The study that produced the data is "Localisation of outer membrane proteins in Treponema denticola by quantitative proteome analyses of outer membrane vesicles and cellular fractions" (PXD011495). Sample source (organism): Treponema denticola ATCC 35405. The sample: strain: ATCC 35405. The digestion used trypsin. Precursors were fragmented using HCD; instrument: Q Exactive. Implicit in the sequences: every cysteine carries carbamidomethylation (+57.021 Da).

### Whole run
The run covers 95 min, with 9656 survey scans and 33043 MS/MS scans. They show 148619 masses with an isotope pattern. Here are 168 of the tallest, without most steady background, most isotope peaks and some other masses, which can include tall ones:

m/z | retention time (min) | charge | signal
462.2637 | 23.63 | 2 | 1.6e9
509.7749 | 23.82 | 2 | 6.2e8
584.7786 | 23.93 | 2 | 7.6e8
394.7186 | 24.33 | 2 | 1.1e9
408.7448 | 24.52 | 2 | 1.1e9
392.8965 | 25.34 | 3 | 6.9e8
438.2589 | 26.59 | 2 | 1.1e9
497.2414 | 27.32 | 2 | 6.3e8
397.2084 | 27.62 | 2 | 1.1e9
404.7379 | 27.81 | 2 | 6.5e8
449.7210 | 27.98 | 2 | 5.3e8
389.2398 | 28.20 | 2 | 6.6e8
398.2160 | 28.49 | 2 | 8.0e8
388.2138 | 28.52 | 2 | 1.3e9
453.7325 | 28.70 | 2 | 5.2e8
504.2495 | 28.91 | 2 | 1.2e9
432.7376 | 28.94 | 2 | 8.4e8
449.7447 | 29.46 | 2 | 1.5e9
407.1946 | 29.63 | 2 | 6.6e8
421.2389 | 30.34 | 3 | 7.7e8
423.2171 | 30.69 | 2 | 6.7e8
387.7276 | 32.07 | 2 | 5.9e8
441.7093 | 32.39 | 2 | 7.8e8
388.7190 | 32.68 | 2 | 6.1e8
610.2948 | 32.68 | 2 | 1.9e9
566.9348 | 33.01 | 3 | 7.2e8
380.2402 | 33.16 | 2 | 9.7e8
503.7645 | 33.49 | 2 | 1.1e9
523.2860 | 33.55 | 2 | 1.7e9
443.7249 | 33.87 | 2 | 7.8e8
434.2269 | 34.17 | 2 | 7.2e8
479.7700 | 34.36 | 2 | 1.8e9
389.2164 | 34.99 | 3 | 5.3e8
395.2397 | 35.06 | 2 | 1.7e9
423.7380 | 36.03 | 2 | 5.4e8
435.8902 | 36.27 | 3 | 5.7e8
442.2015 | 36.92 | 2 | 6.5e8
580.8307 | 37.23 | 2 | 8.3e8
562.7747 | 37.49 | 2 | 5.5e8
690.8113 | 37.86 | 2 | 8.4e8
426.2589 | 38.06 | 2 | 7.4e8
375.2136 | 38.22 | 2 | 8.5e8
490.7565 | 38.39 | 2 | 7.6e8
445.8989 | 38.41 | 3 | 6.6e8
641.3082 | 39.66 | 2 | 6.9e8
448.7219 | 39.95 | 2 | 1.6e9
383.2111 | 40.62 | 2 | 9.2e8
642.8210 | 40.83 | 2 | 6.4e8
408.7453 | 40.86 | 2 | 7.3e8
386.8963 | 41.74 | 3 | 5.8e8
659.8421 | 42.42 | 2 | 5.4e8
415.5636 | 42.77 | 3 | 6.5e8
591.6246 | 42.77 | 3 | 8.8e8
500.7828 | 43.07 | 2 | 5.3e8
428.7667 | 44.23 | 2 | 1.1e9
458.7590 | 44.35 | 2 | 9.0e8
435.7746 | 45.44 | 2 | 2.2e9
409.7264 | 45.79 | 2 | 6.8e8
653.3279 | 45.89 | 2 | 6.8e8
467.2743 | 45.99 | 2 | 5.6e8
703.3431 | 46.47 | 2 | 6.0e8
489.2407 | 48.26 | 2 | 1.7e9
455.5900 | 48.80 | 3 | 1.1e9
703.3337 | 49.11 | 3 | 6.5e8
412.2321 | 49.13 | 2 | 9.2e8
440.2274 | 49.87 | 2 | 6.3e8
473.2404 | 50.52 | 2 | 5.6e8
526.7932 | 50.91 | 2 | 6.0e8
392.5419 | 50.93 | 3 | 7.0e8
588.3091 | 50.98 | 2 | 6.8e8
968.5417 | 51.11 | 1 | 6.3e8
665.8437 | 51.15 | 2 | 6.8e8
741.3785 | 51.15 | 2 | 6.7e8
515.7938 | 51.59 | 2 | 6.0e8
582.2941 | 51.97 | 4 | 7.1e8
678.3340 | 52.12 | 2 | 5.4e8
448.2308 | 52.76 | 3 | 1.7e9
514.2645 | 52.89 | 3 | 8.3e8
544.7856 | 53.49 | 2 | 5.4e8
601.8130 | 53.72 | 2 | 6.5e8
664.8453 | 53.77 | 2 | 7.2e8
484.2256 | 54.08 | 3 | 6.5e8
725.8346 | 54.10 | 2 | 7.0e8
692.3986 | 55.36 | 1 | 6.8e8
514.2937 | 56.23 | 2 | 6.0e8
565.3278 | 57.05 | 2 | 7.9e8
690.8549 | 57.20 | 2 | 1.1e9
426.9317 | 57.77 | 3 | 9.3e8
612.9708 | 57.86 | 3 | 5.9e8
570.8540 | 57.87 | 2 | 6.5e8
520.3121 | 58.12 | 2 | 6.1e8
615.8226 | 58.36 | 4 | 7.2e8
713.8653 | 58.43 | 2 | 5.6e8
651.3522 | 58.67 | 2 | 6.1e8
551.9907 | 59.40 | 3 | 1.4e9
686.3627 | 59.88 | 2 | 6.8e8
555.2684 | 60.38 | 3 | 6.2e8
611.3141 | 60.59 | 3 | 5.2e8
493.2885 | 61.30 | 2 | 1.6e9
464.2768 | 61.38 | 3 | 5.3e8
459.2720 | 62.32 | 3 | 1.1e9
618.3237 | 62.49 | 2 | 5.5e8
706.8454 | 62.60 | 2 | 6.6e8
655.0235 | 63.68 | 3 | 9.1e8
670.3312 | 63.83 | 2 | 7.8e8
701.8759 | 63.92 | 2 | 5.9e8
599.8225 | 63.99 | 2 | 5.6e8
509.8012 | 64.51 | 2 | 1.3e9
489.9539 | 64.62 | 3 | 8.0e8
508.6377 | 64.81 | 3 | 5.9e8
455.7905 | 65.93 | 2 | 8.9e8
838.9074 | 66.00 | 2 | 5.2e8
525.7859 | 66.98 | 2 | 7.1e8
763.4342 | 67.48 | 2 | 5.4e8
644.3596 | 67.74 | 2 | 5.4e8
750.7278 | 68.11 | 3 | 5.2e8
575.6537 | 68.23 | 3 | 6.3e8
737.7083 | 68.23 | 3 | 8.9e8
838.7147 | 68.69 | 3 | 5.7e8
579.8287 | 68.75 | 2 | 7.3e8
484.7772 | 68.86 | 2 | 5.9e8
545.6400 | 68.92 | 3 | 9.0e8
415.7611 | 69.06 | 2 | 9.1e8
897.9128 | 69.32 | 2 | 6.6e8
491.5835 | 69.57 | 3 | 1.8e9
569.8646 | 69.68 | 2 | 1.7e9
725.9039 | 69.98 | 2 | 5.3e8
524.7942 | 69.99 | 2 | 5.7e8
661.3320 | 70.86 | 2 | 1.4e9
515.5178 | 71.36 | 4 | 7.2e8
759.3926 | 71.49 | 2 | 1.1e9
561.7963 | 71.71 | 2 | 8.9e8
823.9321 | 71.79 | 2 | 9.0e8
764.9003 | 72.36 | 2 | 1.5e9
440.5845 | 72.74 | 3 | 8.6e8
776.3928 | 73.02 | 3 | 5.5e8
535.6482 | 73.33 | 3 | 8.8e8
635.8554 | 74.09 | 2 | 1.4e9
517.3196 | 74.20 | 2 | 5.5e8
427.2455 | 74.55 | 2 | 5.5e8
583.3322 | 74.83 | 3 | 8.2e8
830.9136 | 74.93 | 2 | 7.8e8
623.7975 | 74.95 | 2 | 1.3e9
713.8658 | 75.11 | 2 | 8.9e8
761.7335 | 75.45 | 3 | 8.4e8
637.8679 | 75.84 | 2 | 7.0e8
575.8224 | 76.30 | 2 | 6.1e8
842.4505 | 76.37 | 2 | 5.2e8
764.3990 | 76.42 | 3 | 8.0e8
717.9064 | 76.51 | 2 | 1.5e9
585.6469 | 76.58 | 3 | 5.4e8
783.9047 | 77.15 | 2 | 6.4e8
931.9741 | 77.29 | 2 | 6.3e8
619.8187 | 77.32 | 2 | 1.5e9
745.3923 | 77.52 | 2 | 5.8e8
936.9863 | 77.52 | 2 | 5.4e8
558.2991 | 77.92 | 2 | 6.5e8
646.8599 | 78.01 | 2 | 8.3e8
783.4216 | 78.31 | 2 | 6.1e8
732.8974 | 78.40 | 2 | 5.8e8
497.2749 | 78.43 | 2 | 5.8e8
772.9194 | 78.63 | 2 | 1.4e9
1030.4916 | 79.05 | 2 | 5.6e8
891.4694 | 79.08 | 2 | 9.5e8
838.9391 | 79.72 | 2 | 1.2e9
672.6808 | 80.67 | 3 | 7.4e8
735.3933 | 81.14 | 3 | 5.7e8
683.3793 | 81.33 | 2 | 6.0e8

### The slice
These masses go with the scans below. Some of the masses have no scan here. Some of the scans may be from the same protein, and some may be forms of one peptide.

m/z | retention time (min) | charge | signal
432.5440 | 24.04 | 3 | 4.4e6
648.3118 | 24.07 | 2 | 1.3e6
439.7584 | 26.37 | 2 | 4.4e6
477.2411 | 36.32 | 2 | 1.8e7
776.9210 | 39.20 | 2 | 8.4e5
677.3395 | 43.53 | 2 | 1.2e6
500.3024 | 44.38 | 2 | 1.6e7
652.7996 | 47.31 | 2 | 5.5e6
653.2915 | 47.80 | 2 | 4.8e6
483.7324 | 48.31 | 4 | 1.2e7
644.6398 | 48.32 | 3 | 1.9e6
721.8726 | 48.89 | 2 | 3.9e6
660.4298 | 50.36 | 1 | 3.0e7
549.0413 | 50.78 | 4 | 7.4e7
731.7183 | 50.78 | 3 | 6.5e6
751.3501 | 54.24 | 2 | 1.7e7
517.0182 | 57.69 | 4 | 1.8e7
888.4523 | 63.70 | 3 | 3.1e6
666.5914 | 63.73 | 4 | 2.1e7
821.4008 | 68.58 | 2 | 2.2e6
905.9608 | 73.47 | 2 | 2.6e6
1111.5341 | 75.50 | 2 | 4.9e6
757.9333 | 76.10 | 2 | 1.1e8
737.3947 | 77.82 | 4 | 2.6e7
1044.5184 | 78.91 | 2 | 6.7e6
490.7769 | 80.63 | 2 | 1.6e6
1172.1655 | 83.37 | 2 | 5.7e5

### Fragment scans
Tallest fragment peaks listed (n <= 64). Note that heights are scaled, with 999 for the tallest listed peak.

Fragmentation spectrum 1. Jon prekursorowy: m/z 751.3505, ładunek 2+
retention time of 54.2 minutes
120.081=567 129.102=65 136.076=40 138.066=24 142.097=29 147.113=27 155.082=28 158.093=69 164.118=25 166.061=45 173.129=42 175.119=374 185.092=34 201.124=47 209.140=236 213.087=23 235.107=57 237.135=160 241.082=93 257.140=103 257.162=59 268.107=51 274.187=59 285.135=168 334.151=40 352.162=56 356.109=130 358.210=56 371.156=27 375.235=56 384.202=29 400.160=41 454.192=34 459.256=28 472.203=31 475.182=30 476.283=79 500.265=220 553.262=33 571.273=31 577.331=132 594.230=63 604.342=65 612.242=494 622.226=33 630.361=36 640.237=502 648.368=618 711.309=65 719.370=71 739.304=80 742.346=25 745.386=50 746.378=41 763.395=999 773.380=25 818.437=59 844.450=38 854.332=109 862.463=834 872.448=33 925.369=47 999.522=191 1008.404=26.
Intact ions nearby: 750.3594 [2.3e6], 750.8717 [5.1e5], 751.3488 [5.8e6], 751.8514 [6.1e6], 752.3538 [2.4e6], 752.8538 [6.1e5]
Peptide: no peptide assigned

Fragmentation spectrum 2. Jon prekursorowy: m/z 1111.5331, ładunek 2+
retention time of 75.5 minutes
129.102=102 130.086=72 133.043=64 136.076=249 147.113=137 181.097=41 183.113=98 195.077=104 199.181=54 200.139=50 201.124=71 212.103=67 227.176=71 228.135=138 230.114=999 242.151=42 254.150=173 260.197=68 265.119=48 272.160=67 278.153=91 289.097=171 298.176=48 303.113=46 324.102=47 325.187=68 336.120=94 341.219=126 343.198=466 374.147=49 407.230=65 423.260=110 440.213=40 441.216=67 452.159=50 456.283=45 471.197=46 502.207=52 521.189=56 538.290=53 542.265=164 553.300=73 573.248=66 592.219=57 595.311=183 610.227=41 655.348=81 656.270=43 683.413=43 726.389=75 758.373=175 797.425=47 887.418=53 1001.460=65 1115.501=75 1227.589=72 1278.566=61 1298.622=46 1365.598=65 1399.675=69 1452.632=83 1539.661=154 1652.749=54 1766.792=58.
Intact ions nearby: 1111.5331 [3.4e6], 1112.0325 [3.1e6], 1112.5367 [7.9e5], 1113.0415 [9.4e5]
Peptide: TQLLNLSSSYNNEYGDYLK [near certain]
Protein: Glucose-1-phosphate thymidylyltransferase (rfbA, Q73MR7)
Peak annotations:
129.102 → y1-H2O
130.086 → y1-NH3
136.076 → imm Y
147.113 → y1
183.113 → int. LS-H2O
199.181 → int. LL-CO
200.139 → int. LN-CO
201.124 → int. LS
212.103 → b2-H2O
227.176 → int. LL
228.135 → int. LN
230.114 → b2
242.151 → int. QL
260.197 → y2
325.187 → b3-H2O
336.120 → int. YGD
341.219 → int. LLN
343.198 → b3
423.260 → y3
456.283 → b4
538.290 → y4
553.300 → b5-NH3
595.311 → y5
683.413 → b6
758.373 → y6
887.418 → y7
1001.460 → y8
1115.501 → y9
1278.566 → y10
1365.598 → y11
1452.632 → y12
1539.661 → y13
1652.749 → y14
1766.792 → y15

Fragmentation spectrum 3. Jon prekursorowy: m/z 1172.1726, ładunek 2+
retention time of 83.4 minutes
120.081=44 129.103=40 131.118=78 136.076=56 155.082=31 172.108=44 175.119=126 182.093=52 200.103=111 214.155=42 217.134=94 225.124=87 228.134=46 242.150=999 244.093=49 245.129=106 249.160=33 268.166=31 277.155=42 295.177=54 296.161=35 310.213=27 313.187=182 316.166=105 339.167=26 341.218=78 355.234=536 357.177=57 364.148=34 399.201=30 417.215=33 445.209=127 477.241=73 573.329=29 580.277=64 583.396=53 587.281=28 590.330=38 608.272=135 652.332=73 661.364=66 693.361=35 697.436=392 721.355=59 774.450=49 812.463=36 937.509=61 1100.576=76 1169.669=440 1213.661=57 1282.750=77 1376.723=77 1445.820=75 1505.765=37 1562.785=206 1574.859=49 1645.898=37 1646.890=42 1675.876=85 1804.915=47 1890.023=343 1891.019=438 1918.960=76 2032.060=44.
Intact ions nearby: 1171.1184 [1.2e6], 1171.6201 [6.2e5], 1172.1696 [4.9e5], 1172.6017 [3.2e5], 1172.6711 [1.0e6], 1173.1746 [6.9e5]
Peptide: IQLVPFAEYIPFIDNPLVVR [very likely]
Protein: Apolipoprotein N-acyltransferase 2 (lnt2, P61038)
Peak annotations:
120.081 → imm F
136.076 → imm Y
175.119 → y1
214.155 → a2
217.134 → int. PF-CO
225.124 → b2-NH3
242.150 → b2
245.129 → int. PF
249.160 → int. YI-CO
277.155 → int. YI
310.213 → int. LVP
316.166 → int. PFA
341.218 → int. QLV
355.234 → b3
364.148 → int. AEY
445.209 → int. PFAE
583.396 → y5
587.281 → int. PFIDN
608.272 → int. PFAEY
697.436 → y6
721.355 → int. PFAEYI
812.463 → y7
1169.669 → y10
1282.750 → y11
1445.820 → y12
1574.859 → y13
1645.898 → y14
1646.890 → b14
1890.023 → y16
1891.019 → y16 M+1

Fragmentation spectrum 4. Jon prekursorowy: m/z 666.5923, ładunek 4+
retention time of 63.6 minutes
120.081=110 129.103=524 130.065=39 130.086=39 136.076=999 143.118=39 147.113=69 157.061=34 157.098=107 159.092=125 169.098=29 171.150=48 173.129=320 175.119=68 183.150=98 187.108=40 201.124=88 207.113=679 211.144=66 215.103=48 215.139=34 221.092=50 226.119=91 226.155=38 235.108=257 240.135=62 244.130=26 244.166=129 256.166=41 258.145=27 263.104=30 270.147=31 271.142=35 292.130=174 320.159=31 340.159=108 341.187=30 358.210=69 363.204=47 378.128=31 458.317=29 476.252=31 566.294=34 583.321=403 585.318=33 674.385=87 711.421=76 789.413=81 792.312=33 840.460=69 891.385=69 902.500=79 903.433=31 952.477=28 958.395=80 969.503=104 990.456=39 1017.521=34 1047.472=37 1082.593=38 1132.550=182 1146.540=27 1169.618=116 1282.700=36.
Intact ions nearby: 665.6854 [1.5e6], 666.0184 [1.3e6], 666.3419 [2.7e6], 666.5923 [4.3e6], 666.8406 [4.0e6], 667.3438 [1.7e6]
Peptide: AYGVVDFDDKGNVLSIEEKPQNPK selected as M+1 [near certain]
Protein: Glucose-1-phosphate thymidylyltransferase (rfbA, Q73MR7)
Peak annotations:
120.081 → imm F
129.103 → y1-H2O
130.086 → y1-NH3
136.076 → imm Y
147.113 → y1
157.098 → int. GV
173.129 → int. LS-CO
187.108 → int. VD-CO
201.124 → int. LS
207.113 → a2
215.103 → int. VD
221.092 → int. YG
226.119 → int. PQ
226.155 → y2-H2O
235.108 → b2
240.135 → int. EK-H2O
244.130 → int. DK
244.166 → y2
256.166 → int. GVV
258.145 → int. EK
263.104 → int. DF
271.142 → int. GNV
292.130 → b3
320.159 → int. YGV
358.210 → y3
378.128 → int. DFD
476.252 → y8-H2O²⁺
566.294 → y5-NH3
583.321 → y5
585.318 → y10²⁺
711.421 → y6
840.460 → y7
903.433 → b17-NH3²⁺
952.477 → y8-NH3
969.503 → y8
1082.593 → y9
1169.618 → y10
1282.700 → y11

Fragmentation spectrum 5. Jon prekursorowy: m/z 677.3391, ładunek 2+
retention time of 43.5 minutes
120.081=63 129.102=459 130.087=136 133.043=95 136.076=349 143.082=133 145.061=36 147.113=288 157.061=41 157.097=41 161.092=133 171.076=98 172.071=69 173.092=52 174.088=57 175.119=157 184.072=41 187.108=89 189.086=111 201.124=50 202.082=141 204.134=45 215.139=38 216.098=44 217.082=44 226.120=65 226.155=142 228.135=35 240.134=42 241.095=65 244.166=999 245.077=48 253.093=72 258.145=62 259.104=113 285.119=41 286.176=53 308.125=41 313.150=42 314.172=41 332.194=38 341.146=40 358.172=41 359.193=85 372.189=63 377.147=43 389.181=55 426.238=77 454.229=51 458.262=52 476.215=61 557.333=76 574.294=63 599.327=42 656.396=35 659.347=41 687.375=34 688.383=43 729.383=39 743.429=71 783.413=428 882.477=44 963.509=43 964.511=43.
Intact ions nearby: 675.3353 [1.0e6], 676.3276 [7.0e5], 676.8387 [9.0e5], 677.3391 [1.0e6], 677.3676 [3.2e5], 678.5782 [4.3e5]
Peptide: STNSGYSVVVDPK selected as M+1 [near certain]
Protein: Apolipoprotein N-acyltransferase 2 (lnt2, P61038)
Peak annotations:
129.102 → y1-H2O
130.087 → y1-NH3
136.076 → imm Y
145.061 → int. SG
147.113 → y1
161.092 → a2
171.076 → b2-H2O
174.088 → int. NS-CO
184.072 → int. NS-H2O
187.108 → int. SV
189.086 → b2
202.082 → int. NS
216.098 → int. TN
226.155 → y2-H2O
241.095 → int. NSG-H2O
244.166 → y2
259.104 → int. NSG
285.119 → b3-H2O
286.176 → int. SVV
308.125 → int. SGY
314.172 → int. VVD
359.193 → y3
458.262 → y4
557.333 → y5
656.396 → y6
743.429 → y7
963.509 → y9
964.511 → y9 M+1

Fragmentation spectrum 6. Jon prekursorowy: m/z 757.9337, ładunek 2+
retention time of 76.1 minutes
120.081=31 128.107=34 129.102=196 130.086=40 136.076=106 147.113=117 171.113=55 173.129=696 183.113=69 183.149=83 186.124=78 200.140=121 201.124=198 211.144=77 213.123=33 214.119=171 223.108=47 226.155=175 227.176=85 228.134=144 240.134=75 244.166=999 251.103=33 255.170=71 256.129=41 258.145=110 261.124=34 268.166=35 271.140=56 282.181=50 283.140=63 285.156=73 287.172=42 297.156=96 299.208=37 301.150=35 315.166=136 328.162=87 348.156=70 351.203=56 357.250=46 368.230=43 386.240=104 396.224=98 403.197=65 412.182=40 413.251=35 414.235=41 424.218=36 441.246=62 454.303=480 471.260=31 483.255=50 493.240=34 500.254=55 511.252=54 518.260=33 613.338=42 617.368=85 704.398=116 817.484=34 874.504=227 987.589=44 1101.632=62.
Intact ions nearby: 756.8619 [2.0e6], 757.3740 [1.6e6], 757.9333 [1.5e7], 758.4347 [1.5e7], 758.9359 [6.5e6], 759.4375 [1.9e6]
Peptide: SLGGVNIGISYPLPK [near certain]
Protein: Outer membrane protein beta-barrel domain-containing protein (TDE_2308, Q73KB1)
Peak annotations:
129.102 → y1-H2O
130.086 → y1-NH3
136.076 → imm Y
147.113 → y1
171.113 → int. LG
173.129 → a2
183.113 → b2-H2O
183.149 → int. PL-CO
186.124 → int. VN-CO
200.140 → int. NI-CO
201.124 → b2
211.144 → int. PL
214.119 → int. VN
223.108 → int. SY-CO
226.155 → y2-H2O
228.134 → int. NI
240.134 → b3-H2O
244.166 → y2
251.103 → int. SY
258.145 → b3
261.124 → int. YP
271.140 → int. GVN
285.156 → int. NIG
287.172 → a4
297.156 → b4-H2O
315.166 → b4
328.162 → int. GGVN
348.156 → int. SYP
357.250 → y3
386.240 → a5
396.224 → b5-H2O
414.235 → b5
454.303 → y4
471.260 → int. YPLP
511.252 → b6-NH3
617.368 → y5
704.398 → y6
817.484 → y7
874.504 → y8
987.589 → y9
1101.632 → y10

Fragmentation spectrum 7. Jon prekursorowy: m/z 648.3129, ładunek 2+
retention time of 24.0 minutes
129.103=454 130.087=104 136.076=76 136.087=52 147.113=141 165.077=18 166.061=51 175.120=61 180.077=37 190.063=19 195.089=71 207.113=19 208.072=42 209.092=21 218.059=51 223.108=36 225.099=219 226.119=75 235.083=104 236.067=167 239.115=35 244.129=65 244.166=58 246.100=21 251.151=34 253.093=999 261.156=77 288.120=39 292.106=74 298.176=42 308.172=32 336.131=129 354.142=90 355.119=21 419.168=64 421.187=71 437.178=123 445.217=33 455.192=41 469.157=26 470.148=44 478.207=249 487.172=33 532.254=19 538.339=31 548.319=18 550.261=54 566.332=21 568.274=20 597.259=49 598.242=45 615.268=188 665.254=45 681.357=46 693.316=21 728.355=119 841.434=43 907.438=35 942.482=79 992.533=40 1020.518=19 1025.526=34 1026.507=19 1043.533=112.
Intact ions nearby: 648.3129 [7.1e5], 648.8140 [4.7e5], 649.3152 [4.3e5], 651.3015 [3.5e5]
Peptide: DHTTILHGCNK [near certain]
Protein: Chromosomal replication initiator protein DnaA (dnaA, O87546)
Peak annotations:
129.103 → y1-H2O
130.087 → y1-NH3
147.113 → y1
190.063 → int. GC-CO
195.089 → int. HG
218.059 → int. GC
225.099 → a2
235.083 → b2-H2O
239.115 → int. HT
244.129 → y2-NH3
251.151 → int. LH
253.093 → b2
261.156 → y2
308.172 → int. LHG
336.131 → b3-H2O
354.142 → b3
355.119 → int. HGC
421.187 → y3
437.178 → b4-H2O
455.192 → b4
478.207 → y4
550.261 → b5-H2O
568.274 → b5
598.242 → y5-NH3
615.268 → y5
681.357 → b6
728.355 → y6
841.434 → y7
942.482 → y8
1025.526 → y9-H2O
1026.507 → y9-NH3
1043.533 → y9

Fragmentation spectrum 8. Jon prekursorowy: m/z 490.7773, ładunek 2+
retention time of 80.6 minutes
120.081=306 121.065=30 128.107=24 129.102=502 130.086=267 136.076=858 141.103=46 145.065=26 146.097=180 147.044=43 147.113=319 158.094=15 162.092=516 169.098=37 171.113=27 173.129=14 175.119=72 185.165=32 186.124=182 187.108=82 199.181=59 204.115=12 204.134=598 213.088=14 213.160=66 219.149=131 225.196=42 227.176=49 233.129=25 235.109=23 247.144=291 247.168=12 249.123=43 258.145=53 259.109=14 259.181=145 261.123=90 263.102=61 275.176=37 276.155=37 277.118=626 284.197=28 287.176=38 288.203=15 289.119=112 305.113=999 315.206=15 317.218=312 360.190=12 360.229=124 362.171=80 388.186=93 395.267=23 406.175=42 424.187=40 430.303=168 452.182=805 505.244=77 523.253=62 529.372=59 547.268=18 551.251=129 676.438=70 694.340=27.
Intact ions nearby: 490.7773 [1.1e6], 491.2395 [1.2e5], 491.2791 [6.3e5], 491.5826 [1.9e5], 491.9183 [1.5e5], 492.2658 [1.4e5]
Peptide: unidentified

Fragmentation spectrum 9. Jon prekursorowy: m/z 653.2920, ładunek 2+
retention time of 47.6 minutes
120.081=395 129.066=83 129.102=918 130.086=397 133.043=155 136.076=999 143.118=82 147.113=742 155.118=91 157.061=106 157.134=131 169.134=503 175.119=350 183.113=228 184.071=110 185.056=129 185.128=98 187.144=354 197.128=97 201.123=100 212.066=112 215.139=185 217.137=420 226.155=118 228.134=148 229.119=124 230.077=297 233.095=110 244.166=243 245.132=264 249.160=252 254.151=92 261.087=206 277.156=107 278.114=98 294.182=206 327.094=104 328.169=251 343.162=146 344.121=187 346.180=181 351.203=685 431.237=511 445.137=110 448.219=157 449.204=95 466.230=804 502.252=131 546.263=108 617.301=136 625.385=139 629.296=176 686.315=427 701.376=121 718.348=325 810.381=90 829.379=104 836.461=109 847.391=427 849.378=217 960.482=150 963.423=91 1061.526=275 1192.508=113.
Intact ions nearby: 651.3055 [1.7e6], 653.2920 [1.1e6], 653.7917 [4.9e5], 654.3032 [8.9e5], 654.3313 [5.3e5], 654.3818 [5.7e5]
Peptide: IDNNYGYN(deam)GFK [near certain]
Protein: Outer membrane protein beta-barrel domain-containing protein (TDE_2308, Q73KB1)
Peak annotations:
120.081 → imm F
129.102 → y1-H2O
130.086 → y1-NH3
136.076 → imm Y
147.113 → y1
201.123 → a2
229.119 → b2
277.156 → y2-NH3
294.182 → y2
343.162 → b3
344.121 → int. DNN
351.203 → y3
448.219 → y4-H2O
449.204 → y4-NH3
466.230 → y4
629.296 → y5
686.315 → y6
849.378 → y7
963.423 → y8

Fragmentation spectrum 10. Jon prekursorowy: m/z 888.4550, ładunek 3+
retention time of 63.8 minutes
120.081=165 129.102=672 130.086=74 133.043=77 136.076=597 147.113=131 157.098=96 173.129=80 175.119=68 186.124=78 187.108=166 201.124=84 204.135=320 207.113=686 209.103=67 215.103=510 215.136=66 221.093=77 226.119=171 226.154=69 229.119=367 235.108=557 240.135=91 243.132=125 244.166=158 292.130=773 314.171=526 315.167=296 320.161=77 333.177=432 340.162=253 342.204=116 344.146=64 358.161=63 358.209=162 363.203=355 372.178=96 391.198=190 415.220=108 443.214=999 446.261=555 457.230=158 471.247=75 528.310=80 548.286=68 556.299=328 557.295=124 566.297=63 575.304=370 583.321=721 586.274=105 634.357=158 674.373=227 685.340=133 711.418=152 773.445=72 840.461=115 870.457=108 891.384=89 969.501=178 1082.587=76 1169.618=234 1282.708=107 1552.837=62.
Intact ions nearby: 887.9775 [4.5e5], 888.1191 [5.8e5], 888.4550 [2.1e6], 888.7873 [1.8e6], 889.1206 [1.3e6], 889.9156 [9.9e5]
Peptide: AYGVVDFDDKGNVLSIEEKPQNPK selected as M+1 [near certain]
Protein: Glucose-1-phosphate thymidylyltransferase (rfbA, Q73MR7)
Peak annotations:
120.081 → imm F
129.102 → y1-H2O
130.086 → y1-NH3
136.076 → imm Y
147.113 → y1
207.113 → a2
226.154 → y2-H2O
235.108 → b2
244.166 → y2
292.130 → b3
314.171 → int. VVD
320.161 → int. YGV
340.162 → int. PQN
358.209 → y3
363.203 → a4
372.178 → int. IEE
391.198 → b4
566.297 → y5-NH3
583.321 → y5
711.418 → y6
840.461 → y7
969.501 → y8
1082.587 → y9
1169.618 → y10
1282.708 → y11
1552.837 → y14

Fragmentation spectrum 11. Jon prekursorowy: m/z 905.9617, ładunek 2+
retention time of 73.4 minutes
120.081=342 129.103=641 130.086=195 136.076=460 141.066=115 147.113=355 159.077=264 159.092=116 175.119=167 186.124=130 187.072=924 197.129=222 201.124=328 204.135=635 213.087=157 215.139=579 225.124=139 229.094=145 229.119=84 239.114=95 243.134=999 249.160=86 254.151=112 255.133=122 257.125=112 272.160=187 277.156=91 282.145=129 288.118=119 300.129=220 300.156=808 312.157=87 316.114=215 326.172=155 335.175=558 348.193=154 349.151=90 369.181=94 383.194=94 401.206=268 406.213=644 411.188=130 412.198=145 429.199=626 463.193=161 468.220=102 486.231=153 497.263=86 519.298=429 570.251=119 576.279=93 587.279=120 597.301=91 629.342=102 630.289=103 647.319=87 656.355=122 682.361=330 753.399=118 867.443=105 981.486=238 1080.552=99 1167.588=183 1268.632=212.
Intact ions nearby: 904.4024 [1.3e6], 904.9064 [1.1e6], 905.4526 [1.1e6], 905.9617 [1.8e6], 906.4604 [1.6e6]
Peptide: GEIEITSVNNAYLAMGK selected as M+1 [near certain]
Protein: Glucose-1-phosphate thymidylyltransferase (rfbA, Q73MR7)
Peak annotations:
129.103 → y1-H2O
130.086 → y1-NH3
136.076 → imm Y
147.113 → y1
159.077 → a2
186.124 → y2-H2O
187.072 → b2
197.129 → int. IT-H2O
204.135 → y2
215.139 → int. IT
225.124 → int. EI-H2O
229.094 → int. NN
243.134 → int. EI
249.160 → int. YL-CO
272.160 → a3
277.156 → int. YL
282.145 → b3-H2O
300.129 → int. NNA
300.156 → b3
335.175 → y3
348.193 → int. AYL
349.151 → int. NAY
401.206 → a4
406.213 → y4
411.188 → b4-H2O
429.199 → b4
463.193 → int. NNAY
519.298 → y5
682.361 → y6
753.399 → y7
867.443 → y8
981.486 → y9
1080.552 → y10
1167.588 → y11
1268.632 → y12

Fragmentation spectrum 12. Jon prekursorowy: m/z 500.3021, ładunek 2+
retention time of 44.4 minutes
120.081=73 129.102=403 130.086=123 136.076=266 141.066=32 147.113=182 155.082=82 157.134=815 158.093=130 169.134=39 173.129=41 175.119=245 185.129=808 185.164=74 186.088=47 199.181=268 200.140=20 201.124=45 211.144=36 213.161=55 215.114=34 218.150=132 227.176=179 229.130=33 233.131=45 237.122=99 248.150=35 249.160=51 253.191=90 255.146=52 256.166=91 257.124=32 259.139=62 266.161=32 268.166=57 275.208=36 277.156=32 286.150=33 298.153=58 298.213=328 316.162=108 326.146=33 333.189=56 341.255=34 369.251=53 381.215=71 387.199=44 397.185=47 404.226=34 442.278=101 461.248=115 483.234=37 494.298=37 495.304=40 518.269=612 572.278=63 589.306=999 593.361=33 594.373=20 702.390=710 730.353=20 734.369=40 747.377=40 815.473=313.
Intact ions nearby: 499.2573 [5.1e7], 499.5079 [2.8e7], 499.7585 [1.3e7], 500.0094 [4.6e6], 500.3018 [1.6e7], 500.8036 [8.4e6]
Peptide: AIILAGGAGTR [near certain]
Protein: Glucose-1-phosphate thymidylyltransferase (rfbA, Q73MR7)
Peak annotations:
157.134 → a2
158.093 → y1-NH3
175.119 → y1
185.129 → b2
186.088 → int. AGG
199.181 → int. II-CO
227.176 → int. II
257.124 → int. AGGA
259.139 → y2-NH3
286.150 → y7-H2O²⁺
298.213 → b3
316.162 → y3-NH3
333.189 → y3
387.199 → y4-NH3
404.226 → y4
461.248 → y5
518.269 → y6
572.278 → y7-NH3
589.306 → y7
702.390 → y8
815.473 → y9

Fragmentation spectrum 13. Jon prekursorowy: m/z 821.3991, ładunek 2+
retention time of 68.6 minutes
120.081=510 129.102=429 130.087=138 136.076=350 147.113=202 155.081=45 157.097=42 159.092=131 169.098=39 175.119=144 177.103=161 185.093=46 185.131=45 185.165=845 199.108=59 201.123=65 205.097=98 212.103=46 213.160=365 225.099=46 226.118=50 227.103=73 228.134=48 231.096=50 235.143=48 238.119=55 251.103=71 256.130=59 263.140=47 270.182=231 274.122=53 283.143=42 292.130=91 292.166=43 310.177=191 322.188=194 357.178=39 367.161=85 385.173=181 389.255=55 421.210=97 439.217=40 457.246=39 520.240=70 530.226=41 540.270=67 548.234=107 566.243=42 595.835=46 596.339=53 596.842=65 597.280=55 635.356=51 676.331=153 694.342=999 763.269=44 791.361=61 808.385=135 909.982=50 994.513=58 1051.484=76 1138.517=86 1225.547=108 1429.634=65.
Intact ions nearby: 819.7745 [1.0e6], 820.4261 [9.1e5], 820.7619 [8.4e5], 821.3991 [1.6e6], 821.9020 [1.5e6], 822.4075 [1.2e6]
Peptide: LVGFSSGWNPGTEYK [near certain]
Protein: Apolipoprotein N-acyltransferase 2 (lnt2, P61038)
Peak annotations:
120.081 → imm F
129.102 → y1-H2O
130.087 → y1-NH3
136.076 → imm Y
147.113 → y1
155.081 → int. PG
157.097 → int. VG
159.092 → imm W
177.103 → int. GF-CO
185.165 → a2
205.097 → int. GF
212.103 → int. NP
213.160 → b2
231.096 → int. TE
238.119 → int. PGT-H2O
256.130 → int. PGT
270.182 → b3
292.130 → int. GFS
292.166 → y2-H2O
310.177 → y2
385.173 → int. PGTE
421.210 → y3-H2O
439.217 → y3
540.270 → y4
548.234 → int. PGTEY
676.331 → y6-H2O
694.342 → y6
791.361 → y7-NH3
808.385 → y7
1051.484 → y9
1138.517 → y10
1225.547 → y11
1429.634 → y13

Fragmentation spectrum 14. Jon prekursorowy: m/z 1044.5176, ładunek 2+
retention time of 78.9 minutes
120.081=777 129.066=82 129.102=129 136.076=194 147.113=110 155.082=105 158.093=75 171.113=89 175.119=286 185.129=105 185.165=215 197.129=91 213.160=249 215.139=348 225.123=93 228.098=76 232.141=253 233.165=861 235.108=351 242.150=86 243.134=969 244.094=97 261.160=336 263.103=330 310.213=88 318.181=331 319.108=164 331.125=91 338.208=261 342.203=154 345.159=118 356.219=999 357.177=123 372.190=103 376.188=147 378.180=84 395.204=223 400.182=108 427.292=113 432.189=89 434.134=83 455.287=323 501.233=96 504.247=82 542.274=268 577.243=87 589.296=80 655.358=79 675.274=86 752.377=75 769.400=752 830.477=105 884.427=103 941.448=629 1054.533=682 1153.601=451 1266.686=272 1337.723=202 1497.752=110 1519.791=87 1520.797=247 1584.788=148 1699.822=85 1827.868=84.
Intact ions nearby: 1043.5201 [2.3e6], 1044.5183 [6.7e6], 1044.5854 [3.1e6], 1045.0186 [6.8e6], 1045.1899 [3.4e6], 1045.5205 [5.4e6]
Peptide: FIGADSCALVLGDNIFYGR [near certain]
Protein: Glucose-1-phosphate thymidylyltransferase (rfbA, Q73MR7)
Peak annotations:
120.081 → imm F
129.066 → int. GA
136.076 → imm Y
158.093 → y1-NH3
171.113 → int. IG
175.119 → y1
185.129 → int. AL
185.165 → int. LV-CO
213.160 → int. LV
232.141 → y2
233.165 → a2
242.150 → int. IGA
244.094 → int. GAD
261.160 → b2
318.181 → b3
319.108 → int. SCA
331.125 → int. GADS
345.159 → int. CAL
357.177 → int. IGAD
378.180 → y3-NH3
395.204 → y3
400.182 → int. LGDN
432.189 → int. SCAL
434.134 → int. ADSC
504.247 → b5
542.274 → y4
655.358 → y5
752.377 → y6-NH3
769.400 → y6
884.427 → y7
941.448 → y8
1054.533 → y9
1153.601 → y10
1266.686 → y11
1337.723 → y12
1497.752 → y13
1584.788 → y14
1699.822 → y15
1827.868 → y17

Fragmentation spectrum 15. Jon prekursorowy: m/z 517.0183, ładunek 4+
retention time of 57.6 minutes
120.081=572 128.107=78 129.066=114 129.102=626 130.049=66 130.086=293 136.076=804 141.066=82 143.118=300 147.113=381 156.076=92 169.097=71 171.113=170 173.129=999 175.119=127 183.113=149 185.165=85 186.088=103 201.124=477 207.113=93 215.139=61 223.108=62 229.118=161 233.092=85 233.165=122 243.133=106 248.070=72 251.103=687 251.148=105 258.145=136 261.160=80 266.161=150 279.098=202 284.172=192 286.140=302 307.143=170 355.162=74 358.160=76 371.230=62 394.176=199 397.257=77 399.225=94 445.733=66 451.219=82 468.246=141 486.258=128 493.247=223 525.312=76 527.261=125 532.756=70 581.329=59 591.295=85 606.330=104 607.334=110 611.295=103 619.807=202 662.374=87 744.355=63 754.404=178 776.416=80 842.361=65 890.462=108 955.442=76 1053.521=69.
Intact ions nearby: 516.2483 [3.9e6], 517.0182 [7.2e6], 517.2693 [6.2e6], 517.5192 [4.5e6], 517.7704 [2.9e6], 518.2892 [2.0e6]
Peptide: SIGLDLEVGGAYNNHQLHK [near certain]
Protein: Outer membrane protein beta-barrel domain-containing protein (TDE_2308, Q73KB1)
Peak annotations:
129.066 → int. GA
129.102 → y1-H2O
130.086 → y1-NH3
136.076 → imm Y
143.118 → int. IG-CO
147.113 → y1
171.113 → int. IG
173.129 → a2
183.113 → b2-H2O
186.088 → int. GGA
201.124 → b2
215.139 → int. LE-CO
229.118 → int. LD
243.133 → int. LE
258.145 → b3
266.161 → y2-H2O
284.172 → y2
286.140 → int. GLD
358.160 → int. DLE
371.230 → b4
397.257 → y3
399.225 → int. IGLD
445.733 → y7²⁺
468.246 → b5-H2O
486.258 → b5
525.312 → y4
527.261 → y8²⁺
581.329 → b6-H2O
591.295 → y10²⁺
611.295 → y11-NH3²⁺
619.807 → y11²⁺
662.374 → y5
776.416 → y6
890.462 → y7
1053.521 → y8

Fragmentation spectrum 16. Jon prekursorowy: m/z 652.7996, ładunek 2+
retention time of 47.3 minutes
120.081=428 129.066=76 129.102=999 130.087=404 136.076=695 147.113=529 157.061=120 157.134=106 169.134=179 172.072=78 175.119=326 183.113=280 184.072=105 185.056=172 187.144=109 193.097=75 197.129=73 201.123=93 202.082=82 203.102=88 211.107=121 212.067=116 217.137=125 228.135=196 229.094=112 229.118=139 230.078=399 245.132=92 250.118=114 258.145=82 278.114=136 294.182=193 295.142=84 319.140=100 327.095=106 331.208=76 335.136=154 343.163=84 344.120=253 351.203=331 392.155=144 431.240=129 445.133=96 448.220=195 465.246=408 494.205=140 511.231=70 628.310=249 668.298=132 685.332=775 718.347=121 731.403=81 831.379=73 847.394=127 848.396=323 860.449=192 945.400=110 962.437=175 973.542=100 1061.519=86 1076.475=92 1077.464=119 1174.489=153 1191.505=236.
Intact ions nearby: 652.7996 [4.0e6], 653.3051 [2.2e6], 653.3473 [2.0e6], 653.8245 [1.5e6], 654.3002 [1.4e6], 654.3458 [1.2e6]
Against scan 9, the neutral mass is about 0.98 Da lighter. Recurring here: that scan's b2, b3, y1, y2 and y3. Moved by the same mass: scan 9's y4 to 465.246, y5 to 628.310, y6 to 685.332, y7 to 848.396, y8 to 962.437.
Peptide: IDNNYGYNGFK [near certain]
Protein: Outer membrane protein beta-barrel domain-containing protein (TDE_2308, Q73KB1)
Peak annotations:
120.081 → imm F
129.102 → y1-H2O
130.087 → y1-NH3
136.076 → imm Y
147.113 → y1
172.072 → int. NG
201.123 → a2
202.082 → int. DN-CO
211.107 → b2-H2O
229.094 → int. NN
229.118 → b2
230.078 → int. DN
250.118 → int. NY-CO
278.114 → int. NY
294.182 → y2
319.140 → int. NGF
335.136 → int. NYG
343.163 → b3
344.120 → int. DNN
351.203 → y3
392.155 → int. NNY
448.220 → y4-NH3
465.246 → y4
628.310 → y5
685.332 → y6
848.396 → y7
962.437 → y8
1076.475 → y9
1174.489 → y10-NH3
1191.505 → y10
Likely co-fragmented peptide: IMTIETADAANR (2+), giving y1 175.119, b2 245.132, y4 431.240, y7 718.347, y8 847.394, y10 1061.519

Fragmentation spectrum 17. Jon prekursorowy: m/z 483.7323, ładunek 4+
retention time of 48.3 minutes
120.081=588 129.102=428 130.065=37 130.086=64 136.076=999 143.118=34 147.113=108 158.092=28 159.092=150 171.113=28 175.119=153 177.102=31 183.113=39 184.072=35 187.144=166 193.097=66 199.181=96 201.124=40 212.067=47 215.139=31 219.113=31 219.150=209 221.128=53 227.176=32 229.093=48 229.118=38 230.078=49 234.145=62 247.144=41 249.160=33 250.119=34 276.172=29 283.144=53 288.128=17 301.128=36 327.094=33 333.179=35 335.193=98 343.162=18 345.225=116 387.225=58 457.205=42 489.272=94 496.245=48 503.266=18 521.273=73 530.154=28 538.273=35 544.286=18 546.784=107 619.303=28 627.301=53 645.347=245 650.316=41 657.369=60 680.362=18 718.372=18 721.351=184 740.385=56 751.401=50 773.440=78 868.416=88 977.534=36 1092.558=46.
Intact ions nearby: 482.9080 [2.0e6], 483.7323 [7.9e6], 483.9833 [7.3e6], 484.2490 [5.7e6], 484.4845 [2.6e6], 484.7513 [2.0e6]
Relative to scan 9, this peptide measures about 626.33 Da heavier. Recurring here: scan 9's b2 and b3. Shifted by that mass: that scan's y1 to 773.440 (y6 here), y3 to 977.534 (y8 here), y4 to 1092.558 (y9 here).
Peptide: IDNNYGYN(deam)GFKYHGIR [very likely]
Protein: Outer membrane protein beta-barrel domain-containing protein (TDE_2308, Q73KB1)
Peak annotations:
120.081 → imm F
136.076 → imm Y
143.118 → int. GI-CO
158.092 → y1-NH3
171.113 → int. GI
175.119 → y1
201.124 → a2
229.093 → int. NN
229.118 → b2
230.078 → int. DN
276.172 → int. FK
301.128 → int. YH
343.162 → b3
345.225 → y3
387.225 → y6²⁺
457.205 → b4
489.272 → y8²⁺
538.273 → y9-NH3²⁺
546.784 → y9²⁺
645.347 → y5
773.440 → y6
977.534 → y8
1092.558 → y9

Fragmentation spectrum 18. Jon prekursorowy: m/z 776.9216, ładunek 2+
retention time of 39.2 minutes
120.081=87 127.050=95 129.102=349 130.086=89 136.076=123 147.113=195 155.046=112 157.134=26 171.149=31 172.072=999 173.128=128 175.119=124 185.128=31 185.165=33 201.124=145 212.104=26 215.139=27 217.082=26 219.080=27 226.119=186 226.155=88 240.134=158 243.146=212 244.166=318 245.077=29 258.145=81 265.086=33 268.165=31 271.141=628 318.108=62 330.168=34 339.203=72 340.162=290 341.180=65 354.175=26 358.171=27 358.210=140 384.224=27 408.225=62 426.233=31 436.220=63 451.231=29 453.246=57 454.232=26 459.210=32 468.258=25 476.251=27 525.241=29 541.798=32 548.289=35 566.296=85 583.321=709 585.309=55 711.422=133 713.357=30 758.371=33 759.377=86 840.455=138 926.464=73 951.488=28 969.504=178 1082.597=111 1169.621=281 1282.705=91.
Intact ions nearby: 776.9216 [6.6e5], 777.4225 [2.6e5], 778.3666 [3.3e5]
Peptide: GNVLSIEEKPQNPK [near certain]
Protein: Glucose-1-phosphate thymidylyltransferase (rfbA, Q73MR7)
Peak annotations:
129.102 → y1-H2O
130.086 → y1-NH3
147.113 → y1
155.046 → b2-NH3
172.072 → b2
173.128 → int. LS-CO
201.124 → int. LS
212.104 → int. NP
226.119 → int. PQ
226.155 → y2-H2O
240.134 → int. EK-H2O
243.146 → a3
244.166 → y2
258.145 → int. EK
271.141 → b3
330.168 → int. SIE
340.162 → int. PQN
341.180 → y3-NH3
358.210 → y3
384.224 → b4
453.246 → b5-H2O
454.232 → b5-NH3
459.210 → int. SIEE
468.258 → y4-H2O
476.251 → y8-H2O²⁺
541.798 → y9²⁺
566.296 → y5-NH3
583.321 → y5
585.309 → y10²⁺
711.422 → y6
840.455 → y7
951.488 → y8-H2O
969.504 → y8
1082.597 → y9
1169.621 → y10
1282.705 → y11

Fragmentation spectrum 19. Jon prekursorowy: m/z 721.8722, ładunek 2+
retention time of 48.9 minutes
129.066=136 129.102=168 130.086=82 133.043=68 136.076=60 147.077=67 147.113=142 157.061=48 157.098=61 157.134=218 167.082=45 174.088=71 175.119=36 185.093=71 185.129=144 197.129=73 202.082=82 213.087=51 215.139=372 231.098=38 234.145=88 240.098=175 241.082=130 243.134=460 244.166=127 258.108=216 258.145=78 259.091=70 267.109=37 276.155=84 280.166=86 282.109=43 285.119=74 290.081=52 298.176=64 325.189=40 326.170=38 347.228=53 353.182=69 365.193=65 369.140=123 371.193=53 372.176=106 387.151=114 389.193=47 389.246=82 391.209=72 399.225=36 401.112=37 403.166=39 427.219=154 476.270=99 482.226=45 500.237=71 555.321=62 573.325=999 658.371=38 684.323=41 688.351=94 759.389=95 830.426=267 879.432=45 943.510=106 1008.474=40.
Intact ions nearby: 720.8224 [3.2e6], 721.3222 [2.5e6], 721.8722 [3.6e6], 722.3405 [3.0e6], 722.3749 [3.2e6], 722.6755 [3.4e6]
Peptide: IEEQIAADPSLEK [near certain]
Protein: Chromosomal replication initiator protein DnaA (dnaA, O87546)
Peak annotations:
129.102 → y1-H2O
130.086 → y1-NH3
147.113 → y1
157.098 → int. PS-CO
157.134 → int. IA-CO
167.082 → int. PS-H2O
185.093 → int. PS
185.129 → int. IA
213.087 → int. DP
215.139 → a2
231.098 → int. EE-CO
240.098 → int. EQ-H2O
241.082 → int. EE-H2O
243.134 → b2
258.108 → int. EQ
258.145 → y2-H2O
259.091 → int. EE
276.155 → y2
280.166 → int. PSL-H2O
298.176 → int. PSL
369.140 → int. EEQ-H2O
371.193 → y7-H2O²⁺
372.176 → b3
387.151 → int. EEQ
427.219 → int. PSLE
476.270 → y4
482.226 → b4-H2O
500.237 → b4
573.325 → y5
688.351 → y6
759.389 → y7
830.426 → y8
943.510 → y9

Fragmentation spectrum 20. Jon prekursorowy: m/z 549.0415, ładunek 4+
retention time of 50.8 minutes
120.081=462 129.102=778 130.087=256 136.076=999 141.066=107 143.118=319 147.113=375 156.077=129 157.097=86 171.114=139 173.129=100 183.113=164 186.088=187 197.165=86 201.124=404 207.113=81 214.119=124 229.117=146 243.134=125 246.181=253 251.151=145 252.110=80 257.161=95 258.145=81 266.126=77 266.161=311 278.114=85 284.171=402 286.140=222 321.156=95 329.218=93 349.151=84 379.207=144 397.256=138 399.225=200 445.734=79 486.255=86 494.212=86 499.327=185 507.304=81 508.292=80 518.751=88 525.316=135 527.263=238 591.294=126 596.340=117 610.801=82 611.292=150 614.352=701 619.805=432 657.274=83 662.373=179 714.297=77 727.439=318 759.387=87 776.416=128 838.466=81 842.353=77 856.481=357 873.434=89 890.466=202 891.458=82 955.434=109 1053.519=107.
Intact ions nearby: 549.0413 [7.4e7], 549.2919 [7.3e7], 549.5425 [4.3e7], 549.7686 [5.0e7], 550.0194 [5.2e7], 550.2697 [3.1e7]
Compared with scan 15, this peptide measures about 128.09 Da heavier. The peaks in common include that scan's y5, y6, y7, y7²⁺, y8, y8²⁺, y10²⁺ and y11²⁺. Moved by the same mass: scan 15's b2 to 329.218 (b3 here), b4 to 499.327 (b5 here), b5 to 614.352 (b6 here).
Peptide: KSIGLDLEVGGAYNNHQLHK [near certain]
Protein: Outer membrane protein beta-barrel domain-containing protein (TDE_2308, Q73KB1)
Peak annotations:
129.102 → y1-H2O
130.087 → y1-NH3
136.076 → imm Y
143.118 → int. IG-CO
147.113 → y1
157.097 → int. VG
171.114 → int. IG
173.129 → int. SI-CO
183.113 → int. SI-H2O
186.088 → int. GGA
201.124 → int. SI
214.119 → int. VGG
229.117 → int. LD
243.134 → int. LE
251.151 → int. LH
252.110 → int. NH
258.145 → int. SIG
266.126 → int. HQ
266.161 → y2-H2O
278.114 → int. YN
284.171 → y2
286.140 → int. GLD
329.218 → b3
349.151 → int. AYN
379.207 → int. HQL
397.256 → y3
399.225 → int. IGLD
445.734 → y7²⁺
494.212 → int. NNHQ
499.327 → b5
507.304 → y4-H2O
508.292 → y4-NH3
518.751 → y8-NH3²⁺
525.316 → y4
527.263 → y8²⁺
591.294 → y10²⁺
596.340 → b6-H2O
611.292 → y11-NH3²⁺
614.352 → b6
619.805 → y11²⁺
662.373 → y5
727.439 → b7
759.387 → y6-NH3
776.416 → y6
838.466 → b8-H2O
856.481 → b8
873.434 → y7-NH3
890.466 → y7
1053.519 → y8

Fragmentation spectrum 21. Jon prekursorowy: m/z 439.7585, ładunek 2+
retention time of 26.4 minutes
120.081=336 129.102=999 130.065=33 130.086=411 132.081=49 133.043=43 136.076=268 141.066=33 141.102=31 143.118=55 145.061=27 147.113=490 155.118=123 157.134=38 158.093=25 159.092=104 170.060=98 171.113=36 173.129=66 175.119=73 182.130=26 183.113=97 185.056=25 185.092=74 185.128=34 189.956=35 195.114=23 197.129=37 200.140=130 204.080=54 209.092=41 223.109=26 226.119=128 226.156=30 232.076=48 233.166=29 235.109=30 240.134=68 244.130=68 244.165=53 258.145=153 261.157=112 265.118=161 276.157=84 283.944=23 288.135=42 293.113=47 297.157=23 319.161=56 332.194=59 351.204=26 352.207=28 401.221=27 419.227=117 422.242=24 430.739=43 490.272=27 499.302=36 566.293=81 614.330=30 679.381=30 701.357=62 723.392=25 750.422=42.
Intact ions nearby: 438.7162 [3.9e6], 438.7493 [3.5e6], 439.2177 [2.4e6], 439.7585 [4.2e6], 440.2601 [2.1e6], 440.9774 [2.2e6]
Peptide: KAIFSANK [near certain]
Protein: Apolipoprotein N-acyltransferase 2 (lnt2, P61038)
Peak annotations:
120.081 → imm F
129.102 → y1-H2O
130.086 → y1-NH3
147.113 → y1
182.130 → b2-H2O
183.113 → b2-NH3
200.140 → b2
244.130 → y2-NH3
261.157 → y2
332.194 → y3
401.221 → y4-H2O
419.227 → y4
566.293 → y5
679.381 → y6
750.422 → y7

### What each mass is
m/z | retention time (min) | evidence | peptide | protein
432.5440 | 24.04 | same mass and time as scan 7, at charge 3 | DHTTILHGCNK | dnaA
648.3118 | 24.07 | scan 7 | DHTTILHGCNK | dnaA
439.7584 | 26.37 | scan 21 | KAIFSANK | lnt2
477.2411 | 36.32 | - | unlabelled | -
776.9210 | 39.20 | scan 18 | GNVLSIEEKPQNPK | rfbA
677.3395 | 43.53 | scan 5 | STNSGYSVVVDPK selected as M+1 | lnt2
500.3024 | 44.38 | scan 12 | AIILAGGAGTR | rfbA
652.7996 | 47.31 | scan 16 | IDNNYGYNGFK | Outer membrane protein beta-barrel domain-containing protein (Q73KB1)
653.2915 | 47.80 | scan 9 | IDNNYGYN(deam)GFK | Outer membrane protein beta-barrel domain-containing protein (Q73KB1)
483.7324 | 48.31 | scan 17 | IDNNYGYN(deam)GFKYHGIR | Outer membrane protein beta-barrel domain-containing protein (Q73KB1)
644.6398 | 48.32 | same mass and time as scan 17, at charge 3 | IDNNYGYN(deam)GFKYHGIR | Outer membrane protein beta-barrel domain-containing protein (Q73KB1)
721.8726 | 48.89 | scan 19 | IEEQIAADPSLEK | dnaA
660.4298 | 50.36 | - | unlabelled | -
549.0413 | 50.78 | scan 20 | KSIGLDLEVGGAYNNHQLHK | Outer membrane protein beta-barrel domain-containing protein (Q73KB1)
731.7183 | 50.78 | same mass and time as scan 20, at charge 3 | KSIGLDLEVGGAYNNHQLHK | Outer membrane protein beta-barrel domain-containing protein (Q73KB1)
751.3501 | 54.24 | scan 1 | unlabelled | -
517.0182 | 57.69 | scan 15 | SIGLDLEVGGAYNNHQLHK | Outer membrane protein beta-barrel domain-containing protein (Q73KB1)
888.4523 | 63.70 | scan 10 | AYGVVDFDDKGNVLSIEEKPQNPK selected as M+1 | rfbA
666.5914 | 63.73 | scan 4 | AYGVVDFDDKGNVLSIEEKPQNPK selected as M+1 | rfbA
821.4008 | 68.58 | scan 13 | LVGFSSGWNPGTEYK | lnt2
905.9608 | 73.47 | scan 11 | GEIEITSVNNAYLAMGK selected as M+1 | rfbA
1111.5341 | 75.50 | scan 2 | TQLLNLSSSYNNEYGDYLK | rfbA
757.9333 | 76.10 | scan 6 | SLGGVNIGISYPLPK | Outer membrane protein beta-barrel domain-containing protein (Q73KB1)
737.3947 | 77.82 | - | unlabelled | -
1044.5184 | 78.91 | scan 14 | FIGADSCALVLGDNIFYGR | rfbA
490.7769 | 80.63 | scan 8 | unlabelled | -
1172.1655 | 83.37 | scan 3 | IQLVPFAEYIPFIDNPLVVR | lnt2

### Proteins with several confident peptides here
- Scans 2, 4, 10, 11, 12, 14 and 18: 6 peptides of Glucose-1-phosphate thymidylyltransferase (rfbA, Q73MR7). These scans cover residues 3-13, 96-114, 145-168, 196-212 and 267-285 of its 291 residues.
- Scans 3, 5, 13 and 21: 4 peptides of Apolipoprotein N-acyltransferase 2 (lnt2, P61038). These scans cover residues 258-265, 340-359, 364-378 and 453-465 of its 525 residues.
- Scans 6, 9, 15, 16, 17 and 20: 5 peptides of Outer membrane protein beta-barrel domain-containing protein (TDE_2308, Q73KB1). These scans cover residues 23-58 and 61-75 of its 209 residues.
- Scans 7 and 19: 2 peptides of Chromosomal replication initiator protein DnaA (dnaA, O87546). These scans cover residues 431-454 of its 469 residues.